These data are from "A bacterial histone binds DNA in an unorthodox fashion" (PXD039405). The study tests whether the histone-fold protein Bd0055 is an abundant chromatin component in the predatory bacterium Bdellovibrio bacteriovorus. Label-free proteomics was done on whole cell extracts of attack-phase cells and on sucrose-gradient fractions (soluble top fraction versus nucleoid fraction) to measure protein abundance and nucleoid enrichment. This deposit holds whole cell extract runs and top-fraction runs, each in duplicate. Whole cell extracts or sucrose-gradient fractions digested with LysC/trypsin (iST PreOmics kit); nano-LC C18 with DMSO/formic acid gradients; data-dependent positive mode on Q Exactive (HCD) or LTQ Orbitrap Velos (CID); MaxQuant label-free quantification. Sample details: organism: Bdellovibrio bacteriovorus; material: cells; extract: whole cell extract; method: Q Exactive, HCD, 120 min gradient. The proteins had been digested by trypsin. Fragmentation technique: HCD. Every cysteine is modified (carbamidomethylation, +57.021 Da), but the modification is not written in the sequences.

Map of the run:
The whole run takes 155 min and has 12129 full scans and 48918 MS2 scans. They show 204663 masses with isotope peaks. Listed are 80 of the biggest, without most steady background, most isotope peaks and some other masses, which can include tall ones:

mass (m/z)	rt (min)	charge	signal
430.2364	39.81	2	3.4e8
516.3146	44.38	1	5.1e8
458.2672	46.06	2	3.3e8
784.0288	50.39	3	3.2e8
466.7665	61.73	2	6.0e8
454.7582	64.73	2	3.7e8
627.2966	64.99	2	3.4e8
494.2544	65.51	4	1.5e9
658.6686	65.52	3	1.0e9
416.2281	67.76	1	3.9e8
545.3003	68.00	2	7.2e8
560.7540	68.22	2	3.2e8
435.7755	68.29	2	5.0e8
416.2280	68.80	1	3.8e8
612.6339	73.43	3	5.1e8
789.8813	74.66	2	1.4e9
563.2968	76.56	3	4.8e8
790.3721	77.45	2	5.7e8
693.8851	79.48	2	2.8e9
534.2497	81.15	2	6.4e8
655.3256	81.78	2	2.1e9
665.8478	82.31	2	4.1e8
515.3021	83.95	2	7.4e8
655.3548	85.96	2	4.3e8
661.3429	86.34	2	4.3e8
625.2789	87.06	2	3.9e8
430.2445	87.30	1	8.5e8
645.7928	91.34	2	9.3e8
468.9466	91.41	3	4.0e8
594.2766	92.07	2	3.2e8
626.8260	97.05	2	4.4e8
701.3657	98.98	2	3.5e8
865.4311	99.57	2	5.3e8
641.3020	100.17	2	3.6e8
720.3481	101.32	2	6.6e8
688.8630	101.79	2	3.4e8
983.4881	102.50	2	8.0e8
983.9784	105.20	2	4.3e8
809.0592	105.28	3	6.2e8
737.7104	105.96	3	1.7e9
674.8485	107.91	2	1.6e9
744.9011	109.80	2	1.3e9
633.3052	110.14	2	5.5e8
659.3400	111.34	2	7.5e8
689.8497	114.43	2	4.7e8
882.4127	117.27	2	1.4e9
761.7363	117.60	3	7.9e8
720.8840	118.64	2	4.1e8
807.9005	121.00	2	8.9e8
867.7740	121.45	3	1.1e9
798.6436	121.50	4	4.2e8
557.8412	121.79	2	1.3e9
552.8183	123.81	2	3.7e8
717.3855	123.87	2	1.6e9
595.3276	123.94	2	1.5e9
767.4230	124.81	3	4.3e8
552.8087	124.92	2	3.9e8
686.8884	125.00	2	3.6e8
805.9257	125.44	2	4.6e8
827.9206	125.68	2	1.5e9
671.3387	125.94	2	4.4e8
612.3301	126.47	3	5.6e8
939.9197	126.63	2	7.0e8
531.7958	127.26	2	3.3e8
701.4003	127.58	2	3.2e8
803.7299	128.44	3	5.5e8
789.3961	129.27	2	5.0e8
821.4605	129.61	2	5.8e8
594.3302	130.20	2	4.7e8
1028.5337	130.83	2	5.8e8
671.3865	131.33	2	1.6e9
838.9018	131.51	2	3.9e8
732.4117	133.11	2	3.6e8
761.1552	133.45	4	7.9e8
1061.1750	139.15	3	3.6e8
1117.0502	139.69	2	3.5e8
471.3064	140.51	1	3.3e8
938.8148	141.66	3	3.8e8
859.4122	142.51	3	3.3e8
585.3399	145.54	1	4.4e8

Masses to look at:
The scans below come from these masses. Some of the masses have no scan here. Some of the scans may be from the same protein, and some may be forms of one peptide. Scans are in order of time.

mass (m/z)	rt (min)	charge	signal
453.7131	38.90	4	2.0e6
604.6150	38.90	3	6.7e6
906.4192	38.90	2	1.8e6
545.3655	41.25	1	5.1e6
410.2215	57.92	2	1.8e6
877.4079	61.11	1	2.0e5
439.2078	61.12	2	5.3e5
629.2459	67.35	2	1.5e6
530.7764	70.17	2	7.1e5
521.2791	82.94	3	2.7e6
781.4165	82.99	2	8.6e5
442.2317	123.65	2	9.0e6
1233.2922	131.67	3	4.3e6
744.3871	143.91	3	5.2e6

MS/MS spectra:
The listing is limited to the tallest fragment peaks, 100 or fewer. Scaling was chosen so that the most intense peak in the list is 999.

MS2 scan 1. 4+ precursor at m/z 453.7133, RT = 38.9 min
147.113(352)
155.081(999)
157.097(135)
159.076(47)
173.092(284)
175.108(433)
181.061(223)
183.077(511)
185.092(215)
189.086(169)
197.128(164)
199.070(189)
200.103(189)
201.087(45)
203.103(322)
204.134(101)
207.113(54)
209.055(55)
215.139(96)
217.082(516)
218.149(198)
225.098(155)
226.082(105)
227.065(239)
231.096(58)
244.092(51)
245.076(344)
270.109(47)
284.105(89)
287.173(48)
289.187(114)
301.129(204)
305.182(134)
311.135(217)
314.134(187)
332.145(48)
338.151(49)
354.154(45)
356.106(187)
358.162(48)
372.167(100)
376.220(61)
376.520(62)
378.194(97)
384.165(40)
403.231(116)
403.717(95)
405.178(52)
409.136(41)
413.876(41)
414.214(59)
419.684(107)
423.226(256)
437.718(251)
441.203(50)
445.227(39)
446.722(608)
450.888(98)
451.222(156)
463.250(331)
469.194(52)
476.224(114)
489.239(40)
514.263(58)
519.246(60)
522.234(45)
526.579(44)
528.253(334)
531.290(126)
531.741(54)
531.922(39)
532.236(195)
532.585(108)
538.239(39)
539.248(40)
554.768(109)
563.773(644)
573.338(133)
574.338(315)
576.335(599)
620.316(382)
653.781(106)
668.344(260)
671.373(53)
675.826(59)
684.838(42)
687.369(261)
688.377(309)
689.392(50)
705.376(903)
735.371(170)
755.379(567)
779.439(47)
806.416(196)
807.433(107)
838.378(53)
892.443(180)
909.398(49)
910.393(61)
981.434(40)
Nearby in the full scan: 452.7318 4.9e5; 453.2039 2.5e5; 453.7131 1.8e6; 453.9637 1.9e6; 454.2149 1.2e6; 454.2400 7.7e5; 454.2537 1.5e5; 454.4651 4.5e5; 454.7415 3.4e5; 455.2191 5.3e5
Ranking:
#1 EAQDELAYHSHQNAAK	99%
What each peak is: 563.773 y10^2+ | 446.722 y8^2+ | 755.379 y7 | 183.077 b2-H2O | 620.316 y11^2+ | 147.113 y1 | 528.253 y9^2+ | 173.092 a2 | 668.344 y6 | 437.718 y8-H2O^2+ | 311.135 b3-H2O | 218.149 y2 | 532.236 b14^3+ | 892.443 y8 | 531.290 y5 | 403.231 y4 | 289.187 y3 | 554.768 y10-H2O^2+ | 372.167 int AYH | 378.194 y7^2+ | 519.246 y9-H2O^2+ | 675.826 y12-H2O^2+ | 414.214 y11^3+ 13C | 514.263 y5-NH3 | 358.162 int DEL | 201.087 b2 | 684.838 y12^2+ | 413.876 y11^3+
Likely interfering peptide: TTELSATGK, charge 2, m/z 454.24; its peaks: 203.103 b2 | 204.134 y2 | 305.182 y3 | 332.145 b3 | 376.220 y4 | 445.227 b4 | 463.250 y5 | 576.335 y6 | 705.376 y7

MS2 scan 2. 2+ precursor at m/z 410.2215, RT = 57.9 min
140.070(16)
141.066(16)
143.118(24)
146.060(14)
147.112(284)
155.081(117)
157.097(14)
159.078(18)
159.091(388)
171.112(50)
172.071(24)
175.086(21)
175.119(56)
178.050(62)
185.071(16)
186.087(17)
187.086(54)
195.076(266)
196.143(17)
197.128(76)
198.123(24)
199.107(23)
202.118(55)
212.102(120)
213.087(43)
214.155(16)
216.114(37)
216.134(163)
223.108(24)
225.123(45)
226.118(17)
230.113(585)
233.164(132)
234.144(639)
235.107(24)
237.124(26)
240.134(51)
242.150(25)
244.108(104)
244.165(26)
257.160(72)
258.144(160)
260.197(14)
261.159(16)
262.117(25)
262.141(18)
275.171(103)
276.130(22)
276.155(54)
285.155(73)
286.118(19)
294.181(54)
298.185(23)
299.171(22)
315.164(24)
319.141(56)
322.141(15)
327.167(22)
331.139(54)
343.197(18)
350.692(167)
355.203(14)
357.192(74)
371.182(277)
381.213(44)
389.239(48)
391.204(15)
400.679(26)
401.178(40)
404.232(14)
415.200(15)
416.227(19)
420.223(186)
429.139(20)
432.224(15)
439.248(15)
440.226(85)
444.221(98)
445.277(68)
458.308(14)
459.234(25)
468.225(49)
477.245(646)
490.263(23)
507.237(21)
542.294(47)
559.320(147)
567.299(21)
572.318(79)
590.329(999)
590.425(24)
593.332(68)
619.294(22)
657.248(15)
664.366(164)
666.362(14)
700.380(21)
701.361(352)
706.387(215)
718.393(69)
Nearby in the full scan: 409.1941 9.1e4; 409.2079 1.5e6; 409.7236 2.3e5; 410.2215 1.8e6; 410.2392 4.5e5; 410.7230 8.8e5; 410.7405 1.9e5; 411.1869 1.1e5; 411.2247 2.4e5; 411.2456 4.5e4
Ranking:
#1 TQLGWSK	99%
What each peak is: 590.329 y5 | 477.245 y4 | 234.144 y2 | 230.113 b2 | 159.091 imm(W) | 701.361 y6-NH3 | 147.112 y1 | 420.223 y3 | 350.692 y6-H2O^2+ | 216.134 y2-H2O | 212.102 b2-H2O | 244.108 int GW | 444.221 int LGWS | 572.318 y5-H2O | 357.192 int LGW | 718.393 y6 | 202.118 a2 | 331.139 int GWS | 171.112 int LG | 213.087 b2-NH3 | 216.114 int GW-CO | 459.234 y4-H2O | 242.150 int QL | 143.118 int LG-CO | 299.171 int QLG | 700.380 y6-H2O | 343.197 b3 | 214.155 int QL-CO
Likely interfering peptide: GPAGFIEK, charge 2, m/z 409.72; its peaks: 155.081 b2 | 226.118 b3 | 276.155 y2 | 389.239 y3 | 593.332 y5 | 664.366 y6

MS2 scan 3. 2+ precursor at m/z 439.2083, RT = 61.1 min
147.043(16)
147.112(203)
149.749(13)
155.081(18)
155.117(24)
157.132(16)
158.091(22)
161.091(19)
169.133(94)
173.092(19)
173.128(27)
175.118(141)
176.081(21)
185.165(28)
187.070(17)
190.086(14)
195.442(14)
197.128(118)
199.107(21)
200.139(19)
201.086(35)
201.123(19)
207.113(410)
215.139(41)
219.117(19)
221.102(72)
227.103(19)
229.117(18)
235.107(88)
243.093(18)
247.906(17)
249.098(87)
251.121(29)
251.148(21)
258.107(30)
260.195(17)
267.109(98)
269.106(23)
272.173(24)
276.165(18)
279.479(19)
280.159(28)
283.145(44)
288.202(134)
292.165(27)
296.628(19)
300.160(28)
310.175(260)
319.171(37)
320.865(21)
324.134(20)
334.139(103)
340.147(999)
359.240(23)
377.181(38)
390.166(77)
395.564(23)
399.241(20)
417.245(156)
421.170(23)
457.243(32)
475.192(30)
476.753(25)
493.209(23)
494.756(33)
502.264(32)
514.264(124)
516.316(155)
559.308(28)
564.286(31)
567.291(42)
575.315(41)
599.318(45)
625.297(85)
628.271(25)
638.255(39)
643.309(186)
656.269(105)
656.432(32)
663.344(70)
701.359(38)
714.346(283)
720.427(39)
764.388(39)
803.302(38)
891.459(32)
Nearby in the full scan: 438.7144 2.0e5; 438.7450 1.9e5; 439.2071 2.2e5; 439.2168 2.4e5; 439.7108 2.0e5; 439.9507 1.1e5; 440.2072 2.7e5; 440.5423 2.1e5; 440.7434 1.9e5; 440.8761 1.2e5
Ranking:
#1 YAEGFYK	99%
What each peak is: 207.113 a2 | 714.346 y6 | 310.175 y2 | 147.112 y1 | 643.309 y5 | 514.264 y4 | 334.139 int EGF | 235.107 b2 | 625.297 y5-H2O | 457.243 y3 | 258.107 int AEG | 292.165 y2-H2O | 421.170 b4

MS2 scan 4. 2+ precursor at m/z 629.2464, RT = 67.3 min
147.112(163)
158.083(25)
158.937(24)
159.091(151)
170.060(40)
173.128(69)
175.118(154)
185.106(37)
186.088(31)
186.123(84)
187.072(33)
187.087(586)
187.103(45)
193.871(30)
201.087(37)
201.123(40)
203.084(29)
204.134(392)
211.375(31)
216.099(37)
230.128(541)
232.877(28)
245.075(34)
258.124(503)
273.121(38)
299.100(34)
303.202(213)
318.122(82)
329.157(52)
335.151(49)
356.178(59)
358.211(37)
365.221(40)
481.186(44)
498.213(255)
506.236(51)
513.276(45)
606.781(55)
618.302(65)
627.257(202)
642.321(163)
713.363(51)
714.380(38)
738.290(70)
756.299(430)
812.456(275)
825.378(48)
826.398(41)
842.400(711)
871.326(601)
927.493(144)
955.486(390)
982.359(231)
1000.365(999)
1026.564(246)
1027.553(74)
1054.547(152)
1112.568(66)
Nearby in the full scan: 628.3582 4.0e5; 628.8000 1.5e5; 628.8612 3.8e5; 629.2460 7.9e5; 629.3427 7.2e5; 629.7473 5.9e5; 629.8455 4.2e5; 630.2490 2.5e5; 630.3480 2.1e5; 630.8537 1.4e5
Ranking:
#1 AWEDEEYCR	99%
What each peak is: 1000.365 y7 | 871.326 y6 | 230.128 a2 | 258.124 b2 | 756.299 y5 | 498.213 y3 | 982.359 y7-H2O | 627.257 y4 | 175.118 y1 | 159.091 imm(W) | 318.122 y2-NH3 | 738.290 y5-H2O | 335.151 y2 | 481.186 y3-NH3 | 245.075 int ED

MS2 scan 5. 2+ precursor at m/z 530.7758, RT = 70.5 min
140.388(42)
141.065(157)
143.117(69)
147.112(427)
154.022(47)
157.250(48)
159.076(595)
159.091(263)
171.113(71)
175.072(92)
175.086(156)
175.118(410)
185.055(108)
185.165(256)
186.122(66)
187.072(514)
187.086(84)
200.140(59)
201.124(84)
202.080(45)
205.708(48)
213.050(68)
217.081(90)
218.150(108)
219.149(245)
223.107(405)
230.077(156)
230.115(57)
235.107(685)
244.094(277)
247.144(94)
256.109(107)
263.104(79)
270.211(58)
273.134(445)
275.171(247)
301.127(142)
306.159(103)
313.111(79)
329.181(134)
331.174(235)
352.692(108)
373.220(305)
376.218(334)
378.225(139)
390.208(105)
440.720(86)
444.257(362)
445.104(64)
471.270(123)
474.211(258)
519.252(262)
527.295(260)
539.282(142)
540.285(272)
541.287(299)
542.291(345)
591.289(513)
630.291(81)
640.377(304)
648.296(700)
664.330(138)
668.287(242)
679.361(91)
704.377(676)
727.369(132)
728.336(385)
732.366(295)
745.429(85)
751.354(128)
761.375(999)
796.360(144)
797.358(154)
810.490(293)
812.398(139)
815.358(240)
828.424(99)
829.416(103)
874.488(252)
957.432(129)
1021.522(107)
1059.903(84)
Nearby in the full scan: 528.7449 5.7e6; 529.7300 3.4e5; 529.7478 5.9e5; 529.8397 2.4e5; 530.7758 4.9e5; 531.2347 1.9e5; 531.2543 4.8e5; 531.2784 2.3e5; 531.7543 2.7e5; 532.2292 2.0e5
Ranking:
#1 GEGLLM(+15.99)APTR	99%
What each peak is: 704.377 y6 | 159.076 a2 | 187.072 b2 | 591.289 y5 | 175.118 y1 | 444.257 y4 | 373.220 y3 | 640.377 y6-CH4SO | 810.490 y8-CH4SO | 244.094 b3 | 527.295 y5-CH4SO | 874.488 y8 | 352.692 y6^2+
Likely interfering peptide: NWLEESQR, charge 2, m/z 531.25; its peaks: 301.127 b2 | 390.208 y3 | 519.252 y4 | 648.296 y5 | 761.375 y6

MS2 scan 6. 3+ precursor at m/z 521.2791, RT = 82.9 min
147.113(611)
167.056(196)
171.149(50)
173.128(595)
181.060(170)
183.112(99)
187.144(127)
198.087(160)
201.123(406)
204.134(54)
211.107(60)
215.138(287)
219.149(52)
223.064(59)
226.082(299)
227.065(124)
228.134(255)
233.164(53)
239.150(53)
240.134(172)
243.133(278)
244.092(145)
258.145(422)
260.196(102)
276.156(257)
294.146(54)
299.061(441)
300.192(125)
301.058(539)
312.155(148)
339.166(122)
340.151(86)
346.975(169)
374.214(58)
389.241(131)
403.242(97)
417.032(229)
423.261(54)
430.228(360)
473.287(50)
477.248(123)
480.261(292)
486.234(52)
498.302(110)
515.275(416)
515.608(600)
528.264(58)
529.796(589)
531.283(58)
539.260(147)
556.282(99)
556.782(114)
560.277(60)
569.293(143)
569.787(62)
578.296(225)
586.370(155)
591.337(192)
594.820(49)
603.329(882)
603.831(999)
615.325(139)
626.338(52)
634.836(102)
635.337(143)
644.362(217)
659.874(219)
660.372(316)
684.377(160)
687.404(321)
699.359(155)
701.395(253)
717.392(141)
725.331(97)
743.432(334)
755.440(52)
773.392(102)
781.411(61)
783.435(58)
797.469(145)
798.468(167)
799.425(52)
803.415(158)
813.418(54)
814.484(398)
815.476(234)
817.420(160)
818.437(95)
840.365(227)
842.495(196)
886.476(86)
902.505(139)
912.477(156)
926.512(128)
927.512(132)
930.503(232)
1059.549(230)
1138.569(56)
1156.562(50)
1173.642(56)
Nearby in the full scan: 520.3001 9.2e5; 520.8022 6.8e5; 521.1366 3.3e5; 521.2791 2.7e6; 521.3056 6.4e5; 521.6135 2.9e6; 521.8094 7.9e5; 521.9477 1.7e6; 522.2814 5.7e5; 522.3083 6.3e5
Ranking:
#1 QDIFVRPDTTLEK	99%
What each peak is: 603.831 y10^2+ 13C | 603.329 y10^2+ | 147.113 y1 | 515.608 precursor-NH3^3+ | 529.796 y9^2+ | 258.145 y2-H2O | 515.275 precursor-H2O^3+ | 660.372 y11^2+ 13C | 226.082 b2-H2O | 480.261 y8^2+ | 276.156 y2 | 578.296 b10-H2O^2+ | 659.874 y11^2+ | 591.337 y5 | 803.415 y7 | 699.359 b12-H2O^2+ | 244.092 b2 | 635.337 b11-NH3^2+ | 717.392 y12^2+ | 389.241 y3 | 227.065 b2-NH3 | 477.248 b8-H2O^2+ | 339.166 b3-H2O | 634.836 b11-H2O^2+ | 403.242 int FVR | 340.151 b3-NH3 | 781.411 precursor^2+ | 528.264 b9-NH3^2+ | 486.234 b4-H2O | 1156.562 b10-NH3 | 594.820 y10-NH3^2+

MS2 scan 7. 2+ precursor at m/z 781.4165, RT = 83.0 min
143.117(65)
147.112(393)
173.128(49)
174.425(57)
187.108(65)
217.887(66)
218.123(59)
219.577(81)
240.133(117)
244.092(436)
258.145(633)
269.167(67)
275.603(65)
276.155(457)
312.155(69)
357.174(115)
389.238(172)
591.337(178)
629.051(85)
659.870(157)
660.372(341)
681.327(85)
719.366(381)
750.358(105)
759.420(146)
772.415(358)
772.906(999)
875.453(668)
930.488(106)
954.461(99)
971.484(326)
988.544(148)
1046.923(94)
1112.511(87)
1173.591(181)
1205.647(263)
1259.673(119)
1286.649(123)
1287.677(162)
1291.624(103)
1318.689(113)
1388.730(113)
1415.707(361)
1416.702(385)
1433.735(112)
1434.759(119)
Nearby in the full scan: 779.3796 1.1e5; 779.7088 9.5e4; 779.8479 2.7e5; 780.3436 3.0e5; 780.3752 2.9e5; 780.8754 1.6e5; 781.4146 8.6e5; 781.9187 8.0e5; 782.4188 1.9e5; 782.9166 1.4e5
Same neutral mass as scan 6, at another charge and at about the same time. The peaks in common include that scan's b2, y1, y2, y3, y5 and y11^2+.
Ranking:
#1 QDIFVRPDTTLEK	99%
What each peak is: 772.906 precursor-NH3^2+ | 258.145 y2-H2O | 276.155 y2 | 244.092 b2 | 147.112 y1 | 1416.702 b12 13C | 1415.707 b12 | 772.415 precursor-H2O^2+ | 971.484 b8 | 1205.647 y10 | 1173.591 b10 | 591.337 y5 | 389.238 y3 | 659.870 y11^2+ | 759.420 b6 | 1286.649 b11 | 357.174 b3 | 1433.735 y12 | 954.461 b8-NH3
Likely interfering peptide: LASDGMIGVGTTSPTR, charge 2, m/z 781.90; its peaks: 719.366 y7 | 875.453 y9 | 988.544 y10 | 1291.624 y13

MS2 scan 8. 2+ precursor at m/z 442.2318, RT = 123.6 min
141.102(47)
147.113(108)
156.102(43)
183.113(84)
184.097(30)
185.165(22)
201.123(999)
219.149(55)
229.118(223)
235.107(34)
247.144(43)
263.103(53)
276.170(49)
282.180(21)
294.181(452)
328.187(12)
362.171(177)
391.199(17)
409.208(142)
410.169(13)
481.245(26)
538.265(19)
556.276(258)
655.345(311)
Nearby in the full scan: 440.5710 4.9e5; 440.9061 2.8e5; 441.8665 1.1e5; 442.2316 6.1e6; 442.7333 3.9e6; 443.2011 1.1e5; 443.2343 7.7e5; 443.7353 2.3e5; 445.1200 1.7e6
Ranking:
#1 DLVFDFK	99%
What each peak is: 201.123 a2 | 294.181 y2 | 655.345 y5 | 556.276 y4 | 229.118 b2 | 362.171 int VFD | 409.208 y3 | 147.113 y1 | 219.149 int VF-CO | 263.103 int FD | 276.170 y2-H2O | 247.144 int VF | 235.107 int FD-CO | 538.265 y4-H2O | 391.199 y3-H2O | 410.169 int FDF | 328.187 b3

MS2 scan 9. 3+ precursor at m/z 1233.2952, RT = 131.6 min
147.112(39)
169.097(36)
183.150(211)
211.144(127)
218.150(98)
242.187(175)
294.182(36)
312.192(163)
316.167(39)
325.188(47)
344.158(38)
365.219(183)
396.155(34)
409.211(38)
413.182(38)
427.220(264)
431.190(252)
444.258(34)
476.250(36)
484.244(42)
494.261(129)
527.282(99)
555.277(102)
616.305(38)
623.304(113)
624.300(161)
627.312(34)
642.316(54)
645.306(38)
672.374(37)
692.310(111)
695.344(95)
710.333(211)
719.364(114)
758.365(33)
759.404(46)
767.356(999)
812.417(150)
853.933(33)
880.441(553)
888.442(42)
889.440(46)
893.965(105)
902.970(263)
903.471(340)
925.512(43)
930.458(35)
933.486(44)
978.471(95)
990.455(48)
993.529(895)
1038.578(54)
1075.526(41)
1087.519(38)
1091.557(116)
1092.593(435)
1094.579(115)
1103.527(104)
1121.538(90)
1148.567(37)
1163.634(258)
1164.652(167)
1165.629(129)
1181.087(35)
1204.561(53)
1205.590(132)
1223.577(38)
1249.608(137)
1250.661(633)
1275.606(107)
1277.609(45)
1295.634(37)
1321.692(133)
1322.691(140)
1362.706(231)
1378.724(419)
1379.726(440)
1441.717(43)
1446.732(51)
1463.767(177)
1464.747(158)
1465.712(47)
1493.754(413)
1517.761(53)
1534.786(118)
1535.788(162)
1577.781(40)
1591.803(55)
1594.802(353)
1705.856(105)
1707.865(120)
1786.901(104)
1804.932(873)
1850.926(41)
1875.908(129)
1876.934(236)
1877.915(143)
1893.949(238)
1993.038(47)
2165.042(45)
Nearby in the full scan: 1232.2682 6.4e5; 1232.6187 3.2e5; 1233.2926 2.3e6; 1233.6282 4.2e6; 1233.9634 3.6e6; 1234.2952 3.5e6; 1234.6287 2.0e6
Ranking:
#1 LKPAFDFNGTGTLTAGNSTPLTDGASAVLLGSEEFAK	99%
What each peak is: 767.356 y7 | 993.529 y9 | 1804.932 y18 | 1250.661 y12 | 880.441 y8 | 1379.726 y14 13C | 1092.593 y10 | 1378.724 y14 | 1493.754 y15 | 1594.802 y16 | 903.471 y18^2+ 13C | 427.220 int PLTD | 902.970 y18^2+ | 1163.634 y11 | 431.190 int PAFD | 1893.949 b19 | 1876.934 b19-NH3 | 1362.706 b13 | 710.333 y6 | 183.150 int PL-CO | 365.219 y3 | 1463.767 b14 | 242.187 b2 | 312.192 int TPL | 1535.788 b15 13C | 1322.691 y13 13C | 1249.608 b12 | 1321.692 y13 | 1875.908 b19-H2O | 494.261 y4 | 211.144 int PL | 1707.865 y17 | 1534.786 b15 | 1091.557 b10 | 623.304 y5 | 1705.856 b17 | 893.965 y18-H2O^2+ | 1786.901 y18-H2O | 555.277 int PLTDGA | 218.150 y2 | 1591.803 b16 | 1517.761 b15-NH3 | 1446.732 b14-NH3 | 1993.038 y20 | 933.486 b8 | 484.244 int PLTDG | 888.442 b18-NH3^2+ | 1577.781 y16-NH3 | 147.112 y1 | 316.167 int PAF | 344.158 int TAGN | 616.305 b12-H2O^2+ | 1148.567 b11 | 1295.634 y27-NH3^2+ | 672.374 b6 | 169.097 int PA | 476.250 y4-H2O | 294.182 int TPL-H2O | 444.258 int KPAF

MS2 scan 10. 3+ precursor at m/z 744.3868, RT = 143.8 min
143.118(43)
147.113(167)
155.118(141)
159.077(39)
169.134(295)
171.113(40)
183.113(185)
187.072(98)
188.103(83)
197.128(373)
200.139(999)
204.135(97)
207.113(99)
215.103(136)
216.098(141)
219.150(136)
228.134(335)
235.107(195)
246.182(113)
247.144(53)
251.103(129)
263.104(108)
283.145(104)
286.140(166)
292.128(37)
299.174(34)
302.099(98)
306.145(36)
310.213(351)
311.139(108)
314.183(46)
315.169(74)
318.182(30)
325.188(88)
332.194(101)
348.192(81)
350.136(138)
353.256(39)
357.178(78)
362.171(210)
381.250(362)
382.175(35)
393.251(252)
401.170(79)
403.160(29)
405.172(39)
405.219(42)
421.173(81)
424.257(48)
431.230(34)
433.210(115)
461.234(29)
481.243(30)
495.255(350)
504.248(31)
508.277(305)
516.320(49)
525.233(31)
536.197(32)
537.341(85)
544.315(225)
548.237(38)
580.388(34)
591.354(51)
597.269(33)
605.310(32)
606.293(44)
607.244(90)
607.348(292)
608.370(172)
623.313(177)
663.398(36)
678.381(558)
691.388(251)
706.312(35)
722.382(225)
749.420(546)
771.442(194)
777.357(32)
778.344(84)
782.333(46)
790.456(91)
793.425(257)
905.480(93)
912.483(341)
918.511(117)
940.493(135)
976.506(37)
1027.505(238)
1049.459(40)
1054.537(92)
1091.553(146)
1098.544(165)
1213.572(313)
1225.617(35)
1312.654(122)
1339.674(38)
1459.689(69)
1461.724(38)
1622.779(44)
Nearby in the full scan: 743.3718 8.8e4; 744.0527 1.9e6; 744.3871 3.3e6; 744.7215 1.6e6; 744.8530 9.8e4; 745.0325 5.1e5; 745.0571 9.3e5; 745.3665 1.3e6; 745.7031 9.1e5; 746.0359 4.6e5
Ranking:
#1 NLPVLAYFVDADYAAVDFVK isolated at M+1	99%
What each peak is: 200.139 a2 | 678.381 y6 | 749.420 y7 | 197.128 y3^2+ | 381.250 int PVLA | 310.213 int LPV | 912.483 y8 | 228.134 b2 | 1213.572 y11 | 508.277 y4 | 607.348 y5 | 393.251 y3 | 1027.505 y9 | 544.315 int PVLAY | 362.171 int FVD | 235.107 int AY | 771.442 b7 | 147.113 y1 | 286.140 int VDA | 1098.544 y10 | 350.136 int ADY | 219.150 int FV-CO | 215.103 int VD | 1312.654 y12 | 918.511 b8 | 433.210 int FVDA | 246.182 y2 | 263.104 int DF | 311.139 int YF | 283.145 int YF-CO | 207.113 int AY-CO | 187.072 int DA | 302.099 int DAD | 325.188 b3 | 537.341 b5 | 421.173 int ADYA | 348.192 int LAY | 401.170 int VDAD | 357.178 int AAVD | 247.144 int FV | 591.354 b6-NH3 | 424.257 b4 | 1622.779 y14 | 143.118 int AV-CO | 171.113 int AV | 159.077 int DA-CO | 306.145 int YAA | 382.175 int AYF | 525.233 int YFVD | 481.243 int AYFV

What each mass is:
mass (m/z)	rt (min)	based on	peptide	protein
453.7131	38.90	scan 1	EAQDELAYHSHQNAAK	Acetyl-CoA acyltransferase (Q6MLE2)
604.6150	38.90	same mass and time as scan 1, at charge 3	EAQDELAYHSHQNAAK	Acetyl-CoA acyltransferase (Q6MLE2)
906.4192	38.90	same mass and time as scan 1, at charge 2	EAQDELAYHSHQNAAK	Acetyl-CoA acyltransferase (Q6MLE2)
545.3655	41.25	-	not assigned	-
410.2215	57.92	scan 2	TQLGWSK	Acetyl-CoA acyltransferase (Q6MLE2)
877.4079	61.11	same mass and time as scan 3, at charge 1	YAEGFYK	Acetyl-CoA acyltransferase (Q6MLE2)
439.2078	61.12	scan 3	YAEGFYK	Acetyl-CoA acyltransferase (Q6MLE2)
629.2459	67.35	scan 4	AWEDEEYCR	Acetyl-CoA acyltransferase (Q6MLE2)
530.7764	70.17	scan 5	GEGLLM(+15.99)APTR	Acetyl-CoA acyltransferase (Q6MLE2)
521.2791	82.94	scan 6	QDIFVRPDTTLEK	Acetyl-CoA acyltransferase (Q6MLE2)
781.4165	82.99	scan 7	QDIFVRPDTTLEK	Acetyl-CoA acyltransferase (Q6MLE2)
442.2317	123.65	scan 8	DLVFDFK	Acetyl-CoA acyltransferase (Q6MLE2)
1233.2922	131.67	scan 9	LKPAFDFNGTGTLTAGNSTPLTDGASAVLLGSEEFAK	Acetyl-CoA acyltransferase (Q6MLE2)
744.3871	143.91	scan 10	NLPVLAYFVDADYAAVDFVK isolated at M+1	Acetyl-CoA acyltransferase (Q6MLE2)

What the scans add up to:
- Scans 1, 2, 3, 4, 5, 6, 7, 8, 9 and 10: 9 peptides of Acetyl-CoA acyltransferase (Bd2070, Q6MLE2). These scans cover residues 195-210, 212-225, 229-241, 245-281, 284-313 and 348-363 of its 427 residues.